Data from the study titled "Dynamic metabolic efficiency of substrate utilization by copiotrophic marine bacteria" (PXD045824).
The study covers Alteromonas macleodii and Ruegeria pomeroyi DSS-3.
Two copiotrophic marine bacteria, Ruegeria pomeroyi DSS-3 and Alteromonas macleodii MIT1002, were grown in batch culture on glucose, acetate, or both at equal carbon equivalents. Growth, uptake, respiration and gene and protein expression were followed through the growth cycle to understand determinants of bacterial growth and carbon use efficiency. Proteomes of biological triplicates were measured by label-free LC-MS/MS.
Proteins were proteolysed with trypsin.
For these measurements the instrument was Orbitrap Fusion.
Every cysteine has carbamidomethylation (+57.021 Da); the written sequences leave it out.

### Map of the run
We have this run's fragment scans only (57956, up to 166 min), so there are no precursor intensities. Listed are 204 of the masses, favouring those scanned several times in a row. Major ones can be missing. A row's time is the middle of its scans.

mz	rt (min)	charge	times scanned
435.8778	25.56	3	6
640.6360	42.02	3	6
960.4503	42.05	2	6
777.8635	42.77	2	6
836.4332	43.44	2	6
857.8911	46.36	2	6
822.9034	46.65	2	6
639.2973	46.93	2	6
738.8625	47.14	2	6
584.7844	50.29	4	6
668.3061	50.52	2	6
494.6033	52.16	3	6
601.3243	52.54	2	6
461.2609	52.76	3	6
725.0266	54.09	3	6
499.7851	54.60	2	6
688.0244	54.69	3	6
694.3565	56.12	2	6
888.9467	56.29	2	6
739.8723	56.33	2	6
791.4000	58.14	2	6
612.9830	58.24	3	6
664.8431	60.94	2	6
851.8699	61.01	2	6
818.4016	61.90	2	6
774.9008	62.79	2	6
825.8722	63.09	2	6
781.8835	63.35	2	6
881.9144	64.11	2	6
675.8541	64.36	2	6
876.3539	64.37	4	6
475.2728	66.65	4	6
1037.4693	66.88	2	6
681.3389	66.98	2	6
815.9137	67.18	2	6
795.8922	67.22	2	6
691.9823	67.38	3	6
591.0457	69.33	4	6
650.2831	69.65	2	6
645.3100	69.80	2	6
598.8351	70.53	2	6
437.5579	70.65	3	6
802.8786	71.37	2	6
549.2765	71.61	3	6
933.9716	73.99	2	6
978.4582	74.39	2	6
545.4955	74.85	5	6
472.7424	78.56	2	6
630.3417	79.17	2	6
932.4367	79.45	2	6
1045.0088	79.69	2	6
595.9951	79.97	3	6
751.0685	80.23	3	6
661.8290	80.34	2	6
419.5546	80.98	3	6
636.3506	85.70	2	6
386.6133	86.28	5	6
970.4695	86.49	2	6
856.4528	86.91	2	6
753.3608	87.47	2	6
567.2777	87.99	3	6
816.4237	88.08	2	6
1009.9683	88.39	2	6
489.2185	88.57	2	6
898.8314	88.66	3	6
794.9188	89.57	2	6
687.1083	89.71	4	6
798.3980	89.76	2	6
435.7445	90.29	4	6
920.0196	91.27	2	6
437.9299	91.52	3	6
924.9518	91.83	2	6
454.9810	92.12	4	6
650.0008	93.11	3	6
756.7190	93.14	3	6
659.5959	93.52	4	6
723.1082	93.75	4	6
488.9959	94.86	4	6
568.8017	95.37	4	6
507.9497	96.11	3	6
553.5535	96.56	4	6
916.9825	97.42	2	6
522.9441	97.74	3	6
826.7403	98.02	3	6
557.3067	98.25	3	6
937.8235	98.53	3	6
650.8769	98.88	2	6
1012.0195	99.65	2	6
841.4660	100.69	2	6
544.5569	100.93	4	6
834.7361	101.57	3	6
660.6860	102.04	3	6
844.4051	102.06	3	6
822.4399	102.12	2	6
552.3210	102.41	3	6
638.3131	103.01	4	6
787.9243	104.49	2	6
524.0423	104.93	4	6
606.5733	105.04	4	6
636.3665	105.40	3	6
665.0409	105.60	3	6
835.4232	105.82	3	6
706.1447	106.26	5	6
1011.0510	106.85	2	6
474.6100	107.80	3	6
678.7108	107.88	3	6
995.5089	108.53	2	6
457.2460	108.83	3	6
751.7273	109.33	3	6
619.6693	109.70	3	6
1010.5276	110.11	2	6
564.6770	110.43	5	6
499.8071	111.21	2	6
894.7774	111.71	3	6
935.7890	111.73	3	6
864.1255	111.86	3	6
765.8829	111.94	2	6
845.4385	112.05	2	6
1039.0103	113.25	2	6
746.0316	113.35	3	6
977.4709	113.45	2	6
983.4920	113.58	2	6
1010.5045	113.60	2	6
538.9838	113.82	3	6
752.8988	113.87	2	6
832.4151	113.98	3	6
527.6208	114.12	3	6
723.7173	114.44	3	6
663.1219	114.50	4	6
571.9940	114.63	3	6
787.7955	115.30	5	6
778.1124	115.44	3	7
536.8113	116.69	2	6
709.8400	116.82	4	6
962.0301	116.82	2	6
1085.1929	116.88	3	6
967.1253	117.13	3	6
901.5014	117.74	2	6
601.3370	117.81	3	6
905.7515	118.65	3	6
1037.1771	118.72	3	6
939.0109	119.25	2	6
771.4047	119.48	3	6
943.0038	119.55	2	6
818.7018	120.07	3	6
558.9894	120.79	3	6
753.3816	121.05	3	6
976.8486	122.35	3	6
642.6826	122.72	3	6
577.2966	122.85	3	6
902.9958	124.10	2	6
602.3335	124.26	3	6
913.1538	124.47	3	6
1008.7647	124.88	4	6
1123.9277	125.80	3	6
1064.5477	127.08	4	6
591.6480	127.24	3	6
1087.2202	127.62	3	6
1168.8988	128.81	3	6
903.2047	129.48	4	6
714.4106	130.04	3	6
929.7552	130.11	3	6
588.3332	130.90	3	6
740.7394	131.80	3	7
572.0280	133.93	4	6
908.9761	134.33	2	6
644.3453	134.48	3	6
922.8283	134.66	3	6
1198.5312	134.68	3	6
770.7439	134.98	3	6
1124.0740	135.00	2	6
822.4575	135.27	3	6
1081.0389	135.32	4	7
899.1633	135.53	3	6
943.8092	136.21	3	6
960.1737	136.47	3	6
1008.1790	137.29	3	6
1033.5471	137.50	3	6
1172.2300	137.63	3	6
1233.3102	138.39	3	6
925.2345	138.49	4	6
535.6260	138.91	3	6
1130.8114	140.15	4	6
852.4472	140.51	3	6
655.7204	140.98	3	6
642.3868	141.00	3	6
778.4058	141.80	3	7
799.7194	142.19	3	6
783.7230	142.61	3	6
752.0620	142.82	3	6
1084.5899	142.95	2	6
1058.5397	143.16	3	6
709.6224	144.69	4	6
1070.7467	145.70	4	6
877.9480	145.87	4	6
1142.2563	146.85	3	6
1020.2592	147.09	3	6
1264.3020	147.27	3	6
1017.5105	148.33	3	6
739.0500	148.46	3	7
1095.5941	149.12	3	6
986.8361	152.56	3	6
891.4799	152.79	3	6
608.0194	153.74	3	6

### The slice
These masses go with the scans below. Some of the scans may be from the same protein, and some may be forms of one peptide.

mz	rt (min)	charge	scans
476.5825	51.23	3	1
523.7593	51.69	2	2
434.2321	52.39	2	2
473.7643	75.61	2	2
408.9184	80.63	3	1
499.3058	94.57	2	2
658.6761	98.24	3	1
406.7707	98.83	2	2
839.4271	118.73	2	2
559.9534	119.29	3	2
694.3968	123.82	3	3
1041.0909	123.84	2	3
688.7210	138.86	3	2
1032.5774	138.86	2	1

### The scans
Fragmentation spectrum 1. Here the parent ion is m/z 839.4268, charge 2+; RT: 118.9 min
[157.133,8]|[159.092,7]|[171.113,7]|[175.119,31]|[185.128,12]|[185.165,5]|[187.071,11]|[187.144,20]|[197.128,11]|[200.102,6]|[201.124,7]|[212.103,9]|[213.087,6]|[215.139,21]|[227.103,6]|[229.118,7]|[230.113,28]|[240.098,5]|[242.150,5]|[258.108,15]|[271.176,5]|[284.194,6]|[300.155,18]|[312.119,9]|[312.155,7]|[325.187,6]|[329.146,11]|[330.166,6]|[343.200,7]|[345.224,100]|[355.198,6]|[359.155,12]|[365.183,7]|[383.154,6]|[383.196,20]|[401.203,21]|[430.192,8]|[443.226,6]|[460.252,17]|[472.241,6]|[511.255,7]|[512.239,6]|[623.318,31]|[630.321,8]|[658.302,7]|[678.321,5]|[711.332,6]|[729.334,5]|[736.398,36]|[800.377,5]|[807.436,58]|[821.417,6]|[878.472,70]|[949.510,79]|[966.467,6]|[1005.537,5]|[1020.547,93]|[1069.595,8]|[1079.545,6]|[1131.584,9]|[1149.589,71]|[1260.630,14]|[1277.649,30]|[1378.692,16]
Peptide: ADLTQEAAAALYDGLR (0.99)
Protein: Manganese ABC transporter, permease protein (sitC, Q5LN48)
What each peak is:
y1	175.119
y3	345.224
y4	460.252
y5	623.318
y6	736.398
y7	807.436
y8	878.472
y9	949.510
y10	1020.547
y11	1149.589
y12	1277.649
y13	1378.692
b2	187.071
b3	300.155
b4	401.203
b6	658.302
b7	729.334
b8	800.377
y2-NH3	271.176
y4-NH3	443.226
y11-H2O	1131.584
y12-NH3	1260.630
y12-H2O^2	630.321
b4-H2O	383.196
b5-H2O	511.255
b5-NH3	512.239
b7-H2O	711.332
internal AL-CO	157.133
internal GL	171.113
internal AL	185.128
internal LT-CO	187.144
internal LT-H2O	197.128
internal DL-CO	201.124
internal TQ-H2O	212.103
internal LT	215.139
internal DL	229.118
internal TQ	230.113
internal QE-H2O	240.098
internal QE	258.108
internal DLT-H2O	312.155
internal LTQ-H2O	325.187
internal QEA	329.146
internal DLT	330.166
internal LTQ	343.200
internal TQE	359.155
internal TQEA	430.192
internal LTQE	472.241

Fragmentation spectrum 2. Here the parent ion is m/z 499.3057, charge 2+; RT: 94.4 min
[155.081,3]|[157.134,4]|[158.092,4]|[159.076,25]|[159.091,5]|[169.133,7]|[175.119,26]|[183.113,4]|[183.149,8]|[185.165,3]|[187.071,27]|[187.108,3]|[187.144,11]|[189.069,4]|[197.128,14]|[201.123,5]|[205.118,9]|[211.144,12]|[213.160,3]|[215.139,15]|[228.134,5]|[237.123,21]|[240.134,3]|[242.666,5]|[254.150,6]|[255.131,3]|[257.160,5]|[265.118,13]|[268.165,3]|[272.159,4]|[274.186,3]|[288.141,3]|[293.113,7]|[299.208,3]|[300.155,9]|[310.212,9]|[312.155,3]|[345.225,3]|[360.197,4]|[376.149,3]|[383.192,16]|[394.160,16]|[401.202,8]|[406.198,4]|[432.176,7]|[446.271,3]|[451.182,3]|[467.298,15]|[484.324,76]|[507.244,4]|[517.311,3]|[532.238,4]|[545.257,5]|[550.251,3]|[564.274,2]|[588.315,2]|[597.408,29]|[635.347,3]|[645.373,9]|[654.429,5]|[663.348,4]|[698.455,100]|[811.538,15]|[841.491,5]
Peptide: DAITLPLVR (0.99)
Protein: gamma-glutamyl-gamma-aminobutyrate hydrolase (SPO2837, Q5LPL1)
What each peak is:
y1	175.119
y2	274.186
y4	484.324
y4^2	242.666
y5	597.408
y5^2	299.208
y6	698.455
y7	811.538
b2	187.071
b3	300.155
b4	401.202
y1-NH3	158.092
y2-NH3	257.160
y4-NH3	467.298
b4-H2O	383.192
a2	159.076
a3	272.159
internal LP-CO	183.149
internal LV-CO	185.165
internal IT-CO	187.144
internal IT-H2O	197.128
internal LP	211.144
internal LV	213.160
internal IT	215.139
internal PLV	310.212

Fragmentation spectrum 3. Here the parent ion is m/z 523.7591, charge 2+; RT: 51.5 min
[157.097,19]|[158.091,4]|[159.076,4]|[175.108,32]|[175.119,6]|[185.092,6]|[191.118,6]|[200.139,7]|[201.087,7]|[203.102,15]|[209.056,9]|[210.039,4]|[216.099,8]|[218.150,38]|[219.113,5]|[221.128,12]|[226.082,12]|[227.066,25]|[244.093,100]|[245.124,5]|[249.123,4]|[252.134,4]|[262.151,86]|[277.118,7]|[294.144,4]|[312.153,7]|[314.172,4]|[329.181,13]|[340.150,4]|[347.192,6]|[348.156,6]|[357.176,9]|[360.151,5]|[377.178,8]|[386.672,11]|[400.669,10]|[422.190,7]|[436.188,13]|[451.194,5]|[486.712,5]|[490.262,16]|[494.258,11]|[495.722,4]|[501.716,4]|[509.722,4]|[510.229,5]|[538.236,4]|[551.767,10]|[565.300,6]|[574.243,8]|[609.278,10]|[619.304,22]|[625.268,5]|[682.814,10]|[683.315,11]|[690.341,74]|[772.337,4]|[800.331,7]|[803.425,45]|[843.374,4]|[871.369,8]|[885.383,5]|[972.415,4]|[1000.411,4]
Peptide: DQIAEIDSR (0.99)
Protein: Manganese ABC transporter, permease protein (sitC, Q5LN48)
What each peak is:
y1	175.119
y2	262.151
y3	377.178
y4	490.262
y5	619.304
y6	690.341
y7	803.425
b2	244.093
b3	357.176
y1-NH3	158.091
y2-NH3	245.124
y3-NH3	360.151
b2-H2O	226.082
b2-NH3	227.066
b3-NH3	340.150
a2	216.099
a3	329.181
internal AE	201.087
internal IAE	314.172

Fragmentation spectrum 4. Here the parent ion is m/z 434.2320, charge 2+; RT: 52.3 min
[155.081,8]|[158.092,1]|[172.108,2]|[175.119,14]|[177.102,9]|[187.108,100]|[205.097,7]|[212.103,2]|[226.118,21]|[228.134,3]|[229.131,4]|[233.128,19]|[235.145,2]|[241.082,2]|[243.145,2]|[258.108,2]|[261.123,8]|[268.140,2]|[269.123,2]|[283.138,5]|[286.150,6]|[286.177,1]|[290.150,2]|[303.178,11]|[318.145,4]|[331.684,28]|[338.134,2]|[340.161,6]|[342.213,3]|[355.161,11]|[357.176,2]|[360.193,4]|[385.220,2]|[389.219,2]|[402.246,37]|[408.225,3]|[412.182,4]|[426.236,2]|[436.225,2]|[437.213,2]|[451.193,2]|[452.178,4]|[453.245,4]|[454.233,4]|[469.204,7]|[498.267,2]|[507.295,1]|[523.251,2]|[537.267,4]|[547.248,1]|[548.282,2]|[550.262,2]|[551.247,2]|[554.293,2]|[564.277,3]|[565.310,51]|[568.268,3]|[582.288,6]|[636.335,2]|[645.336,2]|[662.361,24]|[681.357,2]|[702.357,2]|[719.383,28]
Peptide: FGPYVQR selected as M+1 (0.90)
Protein: DNA topoisomerase 1 (topA, Q5LNX4)
What each peak is:
y1	175.119
y2	303.178
y3	402.246
y4	565.310
y5	662.361
y5^2	331.684
y6	719.383
y6^2	360.193
b2	205.097
b5	564.277
y1-NH3	158.092
y2-NH3	286.150
y3-NH3	385.220
y4-NH3	548.282
y5-NH3	645.336
y6-NH3	702.357
a2	177.102
internal GP	155.081
internal PY-CO	233.128
internal PY	261.123
internal GPY	318.145
Another precursor seems to contribute: IGGPQEVPA (2+), giving y2 187.108, b3 228.134, y3 286.177, b5 453.245, b6 582.288, b7 681.357

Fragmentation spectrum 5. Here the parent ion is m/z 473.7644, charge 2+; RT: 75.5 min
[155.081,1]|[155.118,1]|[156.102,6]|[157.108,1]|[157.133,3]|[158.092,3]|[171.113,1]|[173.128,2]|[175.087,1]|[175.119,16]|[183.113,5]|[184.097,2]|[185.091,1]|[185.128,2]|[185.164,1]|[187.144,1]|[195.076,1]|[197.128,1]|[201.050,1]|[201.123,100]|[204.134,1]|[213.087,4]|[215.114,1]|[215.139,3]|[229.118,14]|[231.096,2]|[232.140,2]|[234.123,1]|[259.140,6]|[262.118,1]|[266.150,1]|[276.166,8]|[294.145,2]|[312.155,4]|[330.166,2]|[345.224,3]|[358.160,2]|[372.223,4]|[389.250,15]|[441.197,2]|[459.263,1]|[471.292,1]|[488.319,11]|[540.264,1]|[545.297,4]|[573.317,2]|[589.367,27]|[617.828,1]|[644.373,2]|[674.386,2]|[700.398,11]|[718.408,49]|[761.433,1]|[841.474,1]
Peptide: DIETVLTR (0.99)
Protein: Manganese ABC transporter, permease protein (sitC, Q5LN48)
What each peak is:
y1	175.119
y2	276.166
y3	389.250
y4	488.319
y5	589.367
y6	718.408
b2	229.118
b3	358.160
y1-H2O	157.108
y1-NH3	158.092
y2-NH3	259.140
y3-NH3	372.223
y4-NH3	471.292
y6-H2O	700.398
b4-H2O	441.197
b5-H2O	540.264
a2	201.123
a3	330.166
internal LT-CO	187.144
internal LT-H2O	197.128
internal ET-H2O	213.087
internal LT	215.139
internal ET	231.096

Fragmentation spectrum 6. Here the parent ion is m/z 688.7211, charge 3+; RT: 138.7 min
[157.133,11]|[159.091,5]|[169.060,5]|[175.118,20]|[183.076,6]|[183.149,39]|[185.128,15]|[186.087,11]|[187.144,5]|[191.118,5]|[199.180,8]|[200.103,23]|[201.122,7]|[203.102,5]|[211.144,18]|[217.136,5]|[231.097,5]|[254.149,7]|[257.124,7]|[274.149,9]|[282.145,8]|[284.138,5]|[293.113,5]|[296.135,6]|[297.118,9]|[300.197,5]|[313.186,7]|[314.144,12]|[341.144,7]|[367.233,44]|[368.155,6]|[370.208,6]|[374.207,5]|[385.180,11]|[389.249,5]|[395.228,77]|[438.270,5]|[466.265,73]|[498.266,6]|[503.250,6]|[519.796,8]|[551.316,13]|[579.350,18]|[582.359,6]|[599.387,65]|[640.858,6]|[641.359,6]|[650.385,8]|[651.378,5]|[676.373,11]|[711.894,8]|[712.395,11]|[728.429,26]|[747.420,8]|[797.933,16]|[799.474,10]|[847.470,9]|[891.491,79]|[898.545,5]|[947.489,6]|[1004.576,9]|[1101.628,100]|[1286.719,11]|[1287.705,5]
Peptide: [-17.0265]-QGLLALAQGQPIYEPLTLR (0.99)
Protein: Manganese ABC transporter, permease protein (sitC, Q5LN48)
What each peak is:
y1	175.118
y3	389.249
y5	599.387
y5^2	300.197
y6	728.429
y7	891.491
y8	1004.576
y9	1101.628
y9^2	551.316
y11	1286.719
b2	169.060
b3	282.145
b4	395.228
b5	466.265
b6	579.350
b7	650.385
y5-NH3	582.359
a3	254.149
a4	367.233
a5	438.270
internal LA-CO	157.133
internal PI-CO	183.149
internal LA	185.128
internal QG	186.087
internal AQ	200.103
internal PI	211.144
internal AQG	257.124
internal YE	293.113
internal LAQ	313.186
internal QGQ	314.144
internal LAQG	370.208
internal PIY	374.207
internal AQGQ	385.180
internal PIYE	503.250

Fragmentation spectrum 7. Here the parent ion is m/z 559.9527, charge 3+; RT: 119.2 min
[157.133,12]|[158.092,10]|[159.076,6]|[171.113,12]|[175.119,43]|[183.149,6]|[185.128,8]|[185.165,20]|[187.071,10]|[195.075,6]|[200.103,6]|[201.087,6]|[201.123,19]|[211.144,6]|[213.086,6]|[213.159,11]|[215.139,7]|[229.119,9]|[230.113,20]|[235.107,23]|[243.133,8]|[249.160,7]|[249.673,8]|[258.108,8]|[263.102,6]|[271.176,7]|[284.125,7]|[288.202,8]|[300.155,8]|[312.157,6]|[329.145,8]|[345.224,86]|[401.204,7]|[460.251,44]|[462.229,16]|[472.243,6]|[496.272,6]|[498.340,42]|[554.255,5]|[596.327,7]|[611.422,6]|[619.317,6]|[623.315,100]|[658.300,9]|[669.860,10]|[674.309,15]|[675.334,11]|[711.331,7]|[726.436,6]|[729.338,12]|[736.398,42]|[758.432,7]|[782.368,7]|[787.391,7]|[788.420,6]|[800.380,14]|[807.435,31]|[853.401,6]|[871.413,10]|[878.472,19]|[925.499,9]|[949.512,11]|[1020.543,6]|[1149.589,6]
Same neutral mass as scan 1, in a different charge state and at about the same time. Recurring here: scan 1's y4, y5, y6, y7, y8, y9, y10 and y11.
Peptide: ADLTQEAAAALYDGLR (0.99)
Protein: Manganese ABC transporter, permease protein (sitC, Q5LN48)
What each peak is:
y1	175.119
y2	288.202
y3	345.224
y4	460.251
y5	623.315
y5^2	312.157
y6	736.398
y7	807.435
y8	878.472
y9	949.512
y10	1020.543
y11	1149.589
b2	187.071
b3	300.155
b4	401.204
b6	658.300
b7	729.338
b8	800.380
b9	871.413
y1-NH3	158.092
y2-NH3	271.176
b7-H2O	711.331
b8-H2O	782.368
b9-H2O	853.401
a2	159.076
internal AL-CO	157.133
internal GL	171.113
internal AL	185.128
internal EA	201.087
internal DL-CO	201.123
internal LT	215.139
internal DL	229.119
internal TQ	230.113
internal QE	258.108
internal QEA	329.145
internal LTQE	472.243

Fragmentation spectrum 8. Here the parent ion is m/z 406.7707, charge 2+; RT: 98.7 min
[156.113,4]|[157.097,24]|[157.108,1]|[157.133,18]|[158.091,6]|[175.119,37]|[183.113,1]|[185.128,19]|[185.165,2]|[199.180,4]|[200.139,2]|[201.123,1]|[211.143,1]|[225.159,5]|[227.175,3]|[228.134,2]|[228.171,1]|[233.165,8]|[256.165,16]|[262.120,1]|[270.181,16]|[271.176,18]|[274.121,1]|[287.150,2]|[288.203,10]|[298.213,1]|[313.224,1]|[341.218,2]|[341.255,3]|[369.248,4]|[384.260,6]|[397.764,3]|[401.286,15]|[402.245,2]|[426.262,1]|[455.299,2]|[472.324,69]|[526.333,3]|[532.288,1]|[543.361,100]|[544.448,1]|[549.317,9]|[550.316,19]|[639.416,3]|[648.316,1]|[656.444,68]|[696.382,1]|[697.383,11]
Peptide: GVLAALLR (0.99)
Protein: Manganese ABC transporter, permease protein (sitC, Q5LN48)
What each peak is:
y1	175.119
y2	288.203
y3	401.286
y4	472.324
y5	543.361
y6	656.444
b2	157.097
b3	270.181
b4	341.218
y1-H2O	157.108
y1-NH3	158.091
y2-NH3	271.176
y3-NH3	384.260
y4-NH3	455.299
y5-NH3	526.333
y6-NH3	639.416
a4	313.224
precursor-H2O^2	397.764
internal LA-CO	157.133
internal LA	185.128
internal LL-CO	199.180
internal LL	227.175
internal LAA	256.165
internal ALL	298.213
internal LAAL	369.248

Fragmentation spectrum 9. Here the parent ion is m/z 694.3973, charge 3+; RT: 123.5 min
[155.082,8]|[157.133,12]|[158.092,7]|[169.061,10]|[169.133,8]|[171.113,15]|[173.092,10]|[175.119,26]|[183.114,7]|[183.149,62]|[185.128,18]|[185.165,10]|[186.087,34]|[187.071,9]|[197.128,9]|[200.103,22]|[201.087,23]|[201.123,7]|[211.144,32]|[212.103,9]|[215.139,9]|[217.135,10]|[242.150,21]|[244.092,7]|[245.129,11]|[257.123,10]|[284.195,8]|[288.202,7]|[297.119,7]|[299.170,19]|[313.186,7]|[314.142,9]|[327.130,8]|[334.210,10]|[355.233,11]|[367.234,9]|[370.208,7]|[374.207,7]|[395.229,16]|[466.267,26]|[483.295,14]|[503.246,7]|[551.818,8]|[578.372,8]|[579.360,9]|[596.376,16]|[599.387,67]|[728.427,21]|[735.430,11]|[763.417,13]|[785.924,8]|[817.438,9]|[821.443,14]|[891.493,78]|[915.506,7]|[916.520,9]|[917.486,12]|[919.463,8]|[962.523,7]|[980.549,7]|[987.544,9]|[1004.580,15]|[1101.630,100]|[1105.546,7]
Relative to scan 6, this peptide measures about 17.03 Da heavier. Recurring here: scan 6's y1, y5, y6, y7, y8 and y9. Moved by the same mass: that scan's b2 to 186.087, b3 to 299.170, b5 to 483.295, b6 to 596.376.
Peptide: QGLLALAQGQPIYEPLTLR (0.99)
Protein: Manganese ABC transporter, permease protein (sitC, Q5LN48)
What each peak is:
y1	175.119
y2	288.202
y5	599.387
y6	728.427
y7	891.493
y8	1004.580
y9	1101.630
b2	186.087
b3	299.170
b5	483.295
b6	596.376
b10	980.549
y8-NH3	987.544
b2-NH3	169.061
b4-NH3	395.229
b5-NH3	466.267
b6-H2O	578.372
a2	158.092
internal LA-CO	157.133
internal GL	171.113
internal PI-CO	183.149
internal LA	185.128
internal LT-H2O	197.128
internal AQ	200.103
internal PI	211.144
internal LT	215.139
internal AQG	257.123
internal GLL	284.195
internal LAQ	313.186
internal GLLA	355.233
internal LAQG	370.208
internal PIY	374.207
internal PIYE	503.246

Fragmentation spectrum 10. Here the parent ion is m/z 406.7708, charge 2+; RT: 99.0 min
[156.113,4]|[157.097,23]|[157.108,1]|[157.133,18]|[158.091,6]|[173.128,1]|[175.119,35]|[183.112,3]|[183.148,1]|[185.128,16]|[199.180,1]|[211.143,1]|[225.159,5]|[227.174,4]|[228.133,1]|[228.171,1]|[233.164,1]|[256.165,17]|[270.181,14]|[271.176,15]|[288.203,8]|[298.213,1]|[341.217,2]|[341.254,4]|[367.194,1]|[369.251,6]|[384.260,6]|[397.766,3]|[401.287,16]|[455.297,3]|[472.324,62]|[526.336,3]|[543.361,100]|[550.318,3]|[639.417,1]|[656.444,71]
Same precursor as scan 8 and at about the same time. Recurring here: scan 8's b3, b4, y1, y2, y3, y4, y5 and y6.
Peptide: GVLAALLR (0.99)
Protein: Manganese ABC transporter, permease protein (sitC, Q5LN48)
What each peak is:
y1	175.119
y2	288.203
y3	401.287
y4	472.324
y5	543.361
y6	656.444
b2	157.097
b3	270.181
b4	341.217
y1-H2O	157.108
y1-NH3	158.091
y2-NH3	271.176
y3-NH3	384.260
y4-NH3	455.297
y5-NH3	526.336
y6-NH3	639.417
precursor-H2O^2	397.766
internal LA-CO	157.133
internal LA	185.128
internal LL-CO	199.180
internal LL	227.174
internal LAA	256.165
internal ALL	298.213
internal LAAL	369.251

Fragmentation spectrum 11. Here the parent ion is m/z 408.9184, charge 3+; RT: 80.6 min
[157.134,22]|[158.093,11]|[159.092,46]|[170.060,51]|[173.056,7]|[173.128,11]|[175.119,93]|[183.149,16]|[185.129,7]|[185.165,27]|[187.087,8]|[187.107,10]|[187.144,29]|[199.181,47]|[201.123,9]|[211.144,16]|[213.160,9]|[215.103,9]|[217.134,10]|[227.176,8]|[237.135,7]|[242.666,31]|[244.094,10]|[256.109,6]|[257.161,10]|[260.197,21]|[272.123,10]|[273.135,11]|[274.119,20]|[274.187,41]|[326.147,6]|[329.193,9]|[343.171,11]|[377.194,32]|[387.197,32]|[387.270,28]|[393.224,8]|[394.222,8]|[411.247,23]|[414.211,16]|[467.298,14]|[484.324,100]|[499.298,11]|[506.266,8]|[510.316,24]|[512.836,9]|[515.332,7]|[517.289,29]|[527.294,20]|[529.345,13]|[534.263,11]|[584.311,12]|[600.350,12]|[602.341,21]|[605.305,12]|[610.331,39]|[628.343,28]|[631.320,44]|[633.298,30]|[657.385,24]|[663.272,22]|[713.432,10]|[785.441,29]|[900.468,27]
Compared with scan 2, the neutral mass is about 227.14 Da heavier. The peaks in common include that scan's y1, y2, y4 and y4^2. Shifted by that mass: scan 2's b2 to 414.211 (b4 here), b3 to 527.294 (b5 here), b4 to 628.343 (b6 here).
Peptide: ARDAITLPLVR (0.99)
Protein: gamma-glutamyl-gamma-aminobutyrate hydrolase (SPO2837, Q5LPL1)
What each peak is:
y1	175.119
y2	274.187
y3	387.270
y4	484.324
y4^2	242.666
y9^2	499.298
b3	343.171
b4	414.211
b5	527.294
b6	628.343
y1-NH3	158.093
y2-NH3	257.161
y4-NH3	467.298
b3-NH3	326.147
b6-H2O	610.331
a6	600.350
Another precursor seems to contribute: LIVDGAFVHVR (3+), giving b2 227.176, y3 411.247, y4 510.316, y5 657.385, y7 785.441, y8 900.468

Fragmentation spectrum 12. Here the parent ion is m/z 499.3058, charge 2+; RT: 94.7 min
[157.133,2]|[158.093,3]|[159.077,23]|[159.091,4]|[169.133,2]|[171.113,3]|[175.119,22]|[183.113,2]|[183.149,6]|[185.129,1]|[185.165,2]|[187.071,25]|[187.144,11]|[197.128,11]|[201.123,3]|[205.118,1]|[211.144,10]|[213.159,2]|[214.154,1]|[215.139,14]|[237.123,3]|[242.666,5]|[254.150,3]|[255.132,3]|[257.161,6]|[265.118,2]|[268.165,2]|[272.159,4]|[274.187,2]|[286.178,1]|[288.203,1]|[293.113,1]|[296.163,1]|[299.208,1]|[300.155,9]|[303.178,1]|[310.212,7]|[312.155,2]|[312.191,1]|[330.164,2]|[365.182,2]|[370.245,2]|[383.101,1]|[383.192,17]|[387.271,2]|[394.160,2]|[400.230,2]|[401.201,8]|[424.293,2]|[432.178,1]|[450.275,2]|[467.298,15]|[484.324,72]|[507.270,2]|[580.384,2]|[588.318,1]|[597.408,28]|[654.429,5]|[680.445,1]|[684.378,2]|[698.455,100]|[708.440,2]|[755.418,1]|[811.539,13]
Same precursor as scan 2 and at about the same time. Shared peaks include that scan's y1, y2, y4, y4^2, y5, y5^2, y6 and y7.
Peptide: DAITLPLVR (0.99)
Protein: gamma-glutamyl-gamma-aminobutyrate hydrolase (SPO2837, Q5LPL1)
What each peak is:
y1	175.119
y2	274.187
y3	387.271
y4	484.324
y4^2	242.666
y5	597.408
y5^2	299.208
y6	698.455
y7	811.539
b2	187.071
b3	300.155
b4	401.201
y1-NH3	158.093
y2-NH3	257.161
y3-NH3	370.245
y4-NH3	467.298
y5-NH3	580.384
y6-H2O	680.445
b4-H2O	383.192
a2	159.077
a3	272.159
internal AI-CO	157.133
internal LP-CO	183.149
internal AI	185.129
internal LV-CO	185.165
internal IT-CO	187.144
internal IT-H2O	197.128
internal LP	211.144
internal LV	213.159
internal IT	215.139
internal AIT-H2O	268.165
internal AIT	286.178
internal PLV	310.212
internal TLP	312.191

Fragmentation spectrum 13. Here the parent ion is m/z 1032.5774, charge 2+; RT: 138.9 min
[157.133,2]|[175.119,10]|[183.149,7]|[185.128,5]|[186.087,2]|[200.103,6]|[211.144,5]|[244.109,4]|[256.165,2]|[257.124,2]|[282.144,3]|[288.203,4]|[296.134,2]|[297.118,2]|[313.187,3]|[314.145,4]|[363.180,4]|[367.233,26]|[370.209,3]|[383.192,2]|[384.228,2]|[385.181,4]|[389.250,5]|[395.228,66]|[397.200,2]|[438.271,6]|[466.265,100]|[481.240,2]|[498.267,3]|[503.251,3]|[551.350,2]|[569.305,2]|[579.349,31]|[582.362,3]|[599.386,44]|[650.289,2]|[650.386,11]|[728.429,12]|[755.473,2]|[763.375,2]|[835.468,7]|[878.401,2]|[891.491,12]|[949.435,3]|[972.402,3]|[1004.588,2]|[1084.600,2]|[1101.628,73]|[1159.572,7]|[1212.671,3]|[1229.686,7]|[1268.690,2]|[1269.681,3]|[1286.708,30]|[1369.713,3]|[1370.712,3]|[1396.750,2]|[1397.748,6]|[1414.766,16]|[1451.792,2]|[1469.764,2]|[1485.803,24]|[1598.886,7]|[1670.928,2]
The same neutral mass as scan 6, at another charge and at about the same time. Recurring here: scan 6's b7, y1, y3, y5, y6, y7, y9 and y11.
Peptide: [-17.0265]-QGLLALAQGQPIYEPLTLR (0.99)
Protein: Manganese ABC transporter, permease protein (sitC, Q5LN48)
What each peak is:
y1	175.119
y2	288.203
y3	389.250
y5	599.386
y6	728.429
y7	891.491
y9	1101.628
y10	1229.686
y11	1286.708
y12	1414.766
y13	1485.803
y14	1598.886
b3	282.144
b4	395.228
b5	466.265
b6	579.349
b7	650.386
b9	835.468
y5-NH3	582.362
y9-NH3	1084.600
y11-H2O	1268.690
y11-NH3	1269.681
y12-H2O	1396.750
y12-NH3	1397.748
a4	367.233
a5	438.271
a6	551.350
internal LA-CO	157.133
internal PI-CO	183.149
internal LA	185.128
internal QG	186.087
internal AQ	200.103
internal PI	211.144
internal ALA	256.165
internal AQG	257.124
internal LAQ	313.187
internal QGQ	314.145
internal LAQG	370.209
internal AQGQ	385.181
internal PIYE	503.251
Another precursor seems to contribute: WGIPVDAVKWENGCAVPSGPNAGEFDPLPLADITADMGR (4+), giving b2 244.109, y3 363.180, y6 650.289, y7 763.375, y8 878.401, y9 949.435, y11 1159.572, y13 1369.713

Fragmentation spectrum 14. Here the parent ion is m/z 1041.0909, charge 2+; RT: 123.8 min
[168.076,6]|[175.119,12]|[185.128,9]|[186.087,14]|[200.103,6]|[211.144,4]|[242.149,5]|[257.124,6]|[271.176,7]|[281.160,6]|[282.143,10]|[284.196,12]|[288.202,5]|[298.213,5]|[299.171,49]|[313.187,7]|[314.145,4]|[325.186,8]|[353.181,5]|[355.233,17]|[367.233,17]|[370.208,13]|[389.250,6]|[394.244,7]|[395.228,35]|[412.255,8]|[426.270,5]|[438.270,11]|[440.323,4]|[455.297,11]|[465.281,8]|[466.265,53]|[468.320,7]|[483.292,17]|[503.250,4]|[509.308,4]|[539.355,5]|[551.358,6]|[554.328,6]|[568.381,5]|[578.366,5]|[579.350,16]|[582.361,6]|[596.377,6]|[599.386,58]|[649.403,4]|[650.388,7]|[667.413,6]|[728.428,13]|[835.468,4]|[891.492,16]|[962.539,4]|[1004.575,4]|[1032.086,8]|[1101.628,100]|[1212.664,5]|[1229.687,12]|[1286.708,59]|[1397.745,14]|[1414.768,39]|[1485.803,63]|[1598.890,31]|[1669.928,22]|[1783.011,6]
The same neutral mass as scan 9, in a different charge state and at about the same time. Recurring here: scan 9's b6, y1, y2, y5, y6, y7, y8 and y9.
Peptide: QGLLALAQGQPIYEPLTLR (0.99)
Protein: Manganese ABC transporter, permease protein (sitC, Q5LN48)
What each peak is:
y1	175.119
y2	288.202
y3	389.250
y5	599.386
y6	728.428
y7	891.492
y8	1004.575
y9	1101.628
y10	1229.687
y11	1286.708
y12	1414.768
y13	1485.803
y14	1598.890
y15	1669.928
y15^2	835.468
y16	1783.011
b2	186.087
b3	299.171
b4	412.255
b5	483.292
b6	596.377
b7	667.413
y5-NH3	582.361
y10-NH3	1212.664
y12-NH3	1397.745
b2-H2O	168.076
b3-H2O	281.160
b3-NH3	282.143
b4-H2O	394.244
b4-NH3	395.228
b5-H2O	465.281
b5-NH3	466.265
b6-H2O	578.366
b6-NH3	579.350
b7-H2O	649.403
b7-NH3	650.388
b10-H2O	962.539
a3	271.176
a5	455.297
a6	568.381
precursor-H2O^2	1032.086
internal LA	185.128
internal AQ	200.103
internal PI	211.144
internal AQG	257.124
internal GLL	284.196
internal LLA	298.213
internal LAQ	313.187
internal QGQ	314.145
internal GLLA	355.233
internal LAQG	370.208
internal PIYE	503.250

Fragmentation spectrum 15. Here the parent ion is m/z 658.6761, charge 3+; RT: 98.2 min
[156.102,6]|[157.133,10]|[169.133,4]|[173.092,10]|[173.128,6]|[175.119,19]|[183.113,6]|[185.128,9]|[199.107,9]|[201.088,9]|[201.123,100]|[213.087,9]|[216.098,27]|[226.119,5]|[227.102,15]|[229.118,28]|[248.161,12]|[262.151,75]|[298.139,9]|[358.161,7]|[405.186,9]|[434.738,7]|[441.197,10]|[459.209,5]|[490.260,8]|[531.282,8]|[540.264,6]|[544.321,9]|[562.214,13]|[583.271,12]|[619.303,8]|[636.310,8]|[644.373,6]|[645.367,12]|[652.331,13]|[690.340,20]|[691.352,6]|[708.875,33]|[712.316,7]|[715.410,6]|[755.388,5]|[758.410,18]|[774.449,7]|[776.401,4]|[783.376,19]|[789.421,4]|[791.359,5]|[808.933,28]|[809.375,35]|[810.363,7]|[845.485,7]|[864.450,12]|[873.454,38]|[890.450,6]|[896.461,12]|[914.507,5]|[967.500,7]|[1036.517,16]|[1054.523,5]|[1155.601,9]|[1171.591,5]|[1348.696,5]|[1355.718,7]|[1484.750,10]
Against scan 3, the neutral mass is about 927.50 Da heavier. Recurring here: scan 3's y1, y2, y4, y5 and y6. Shifted by that mass: that scan's b2 to 1171.591 (b10 here).
Peptide: DIETVLTRDQIAEIDSR (0.99)
Protein: Manganese ABC transporter, permease protein (sitC, Q5LN48)
What each peak is:
y1	175.119
y2	262.151
y4	490.260
y5	619.303
y6	690.340
y11^2	652.331
y12^2	708.875
y13^2	758.410
y14^2	808.933
y15^2	873.454
b2	229.118
b3	358.161
b4	459.209
b10	1171.591
b12	1355.718
b13	1484.750
y15-H2O^2	864.450
b4-H2O	441.197
b5-H2O	540.264
a2	201.123
internal IA-CO	157.133
internal AE-CO	173.092
internal IA	185.128
internal AE	201.088
Another precursor seems to contribute: AAQIHDFIASLPEGYDTK (3+), giving y2 248.161, y5 583.271, b6 636.310, y6 712.316, b7 783.376, b8 896.461, b9 967.500

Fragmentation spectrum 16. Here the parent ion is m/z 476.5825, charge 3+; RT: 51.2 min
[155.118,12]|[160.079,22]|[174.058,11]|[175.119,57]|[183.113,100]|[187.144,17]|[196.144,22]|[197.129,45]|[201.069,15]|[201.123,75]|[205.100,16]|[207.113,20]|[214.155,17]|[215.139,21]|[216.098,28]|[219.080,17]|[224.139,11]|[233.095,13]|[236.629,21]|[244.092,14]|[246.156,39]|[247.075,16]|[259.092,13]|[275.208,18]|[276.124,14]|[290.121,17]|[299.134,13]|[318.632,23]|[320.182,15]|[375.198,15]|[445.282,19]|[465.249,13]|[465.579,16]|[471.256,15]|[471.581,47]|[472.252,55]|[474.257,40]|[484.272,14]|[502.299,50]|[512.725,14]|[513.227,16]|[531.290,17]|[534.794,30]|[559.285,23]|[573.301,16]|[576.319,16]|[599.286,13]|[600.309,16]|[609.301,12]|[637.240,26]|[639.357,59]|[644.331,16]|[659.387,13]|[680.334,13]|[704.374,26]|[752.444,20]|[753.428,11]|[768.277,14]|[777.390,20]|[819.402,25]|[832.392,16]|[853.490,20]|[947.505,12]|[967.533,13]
Peptide: EVMTNTLHGQGIK (0.99)
Protein: gamma-glutamyl-gamma-aminobutyrate hydrolase (SPO2837, Q5LPL1)
What each peak is:
y4	445.282
y5	502.299
y6	639.357
y6^2	320.182
y7	752.444
y8	853.490
y9	967.533
y9^2	484.272
y10^2	534.794
y11^2	600.309
a2	201.123

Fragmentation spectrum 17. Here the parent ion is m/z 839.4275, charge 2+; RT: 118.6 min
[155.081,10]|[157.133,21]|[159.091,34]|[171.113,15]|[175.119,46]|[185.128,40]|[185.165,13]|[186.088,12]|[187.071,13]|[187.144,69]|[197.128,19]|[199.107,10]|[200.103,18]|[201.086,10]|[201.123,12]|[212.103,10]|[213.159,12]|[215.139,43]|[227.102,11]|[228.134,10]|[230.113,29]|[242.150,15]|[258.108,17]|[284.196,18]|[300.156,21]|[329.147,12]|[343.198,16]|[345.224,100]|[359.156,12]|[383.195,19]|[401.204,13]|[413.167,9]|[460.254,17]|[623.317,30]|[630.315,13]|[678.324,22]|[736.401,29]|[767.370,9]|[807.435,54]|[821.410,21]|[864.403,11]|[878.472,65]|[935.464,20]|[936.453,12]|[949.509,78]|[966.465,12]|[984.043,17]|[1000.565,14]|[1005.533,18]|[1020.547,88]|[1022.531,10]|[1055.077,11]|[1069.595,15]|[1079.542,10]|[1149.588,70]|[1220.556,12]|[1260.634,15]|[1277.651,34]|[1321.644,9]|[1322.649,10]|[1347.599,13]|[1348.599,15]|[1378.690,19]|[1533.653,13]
The same precursor as scan 1 and at about the same time. Shared peaks include that scan's y6, y7, y8, y9, y10, y11, y12 and y13.
Peptide: ADLTQEAAAALYDGLR (0.99)
Protein: Manganese ABC transporter, permease protein (sitC, Q5LN48)
What each peak is:
y1	175.119
y3	345.224
y4	460.254
y5	623.317
y6	736.401
y7	807.435
y8	878.472
y9	949.509
y10	1020.547
y11	1149.588
y12	1277.651
y13	1378.690
b2	187.071
b3	300.156
b4	401.204
b4-H2O	383.195
internal AL-CO	157.133
internal GL	171.113
internal AL	185.128
internal LT-CO	187.144
internal LT-H2O	197.128
internal EA	201.086
internal TQ-H2O	212.103
internal LT	215.139
internal TQ	230.113
internal QE	258.108
internal QEA	329.147
internal LTQ	343.198
internal TQE	359.156

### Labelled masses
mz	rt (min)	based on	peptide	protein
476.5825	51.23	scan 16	EVMTNTLHGQGIK	gamma-glutamyl-gamma-aminobutyrate hydrolase (Q5LPL1)
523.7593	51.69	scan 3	DQIAEIDSR	sitC
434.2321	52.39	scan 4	FGPYVQR selected as M+1	topA
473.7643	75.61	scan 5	DIETVLTR	sitC
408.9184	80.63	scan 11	ARDAITLPLVR	gamma-glutamyl-gamma-aminobutyrate hydrolase (Q5LPL1)
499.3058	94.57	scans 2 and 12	DAITLPLVR	gamma-glutamyl-gamma-aminobutyrate hydrolase (Q5LPL1)
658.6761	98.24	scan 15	DIETVLTRDQIAEIDSR	sitC
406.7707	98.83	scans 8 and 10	GVLAALLR	sitC
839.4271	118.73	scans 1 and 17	ADLTQEAAAALYDGLR	sitC
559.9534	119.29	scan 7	ADLTQEAAAALYDGLR	sitC
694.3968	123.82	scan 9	QGLLALAQGQPIYEPLTLR	sitC
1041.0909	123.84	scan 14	QGLLALAQGQPIYEPLTLR	sitC
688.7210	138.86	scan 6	[-17.0265]-QGLLALAQGQPIYEPLTLR	sitC
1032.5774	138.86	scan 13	[-17.0265]-QGLLALAQGQPIYEPLTLR	sitC

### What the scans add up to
- Scans 1, 3, 5, 6, 7, 8, 9, 10, 13, 14, 15 and 17: 6 peptides of Manganese ABC transporter, permease protein (sitC, Q5LN48). These scans cover residues 286-293, 305-323 and 360-392 of its 401 residues.
- Scans 2, 11, 12 and 16: 3 peptides of gamma-glutamyl-gamma-aminobutyrate hydrolase (SPO2837, Q5LPL1). These scans cover residues 90-100 and 174-186 of its 259 residues.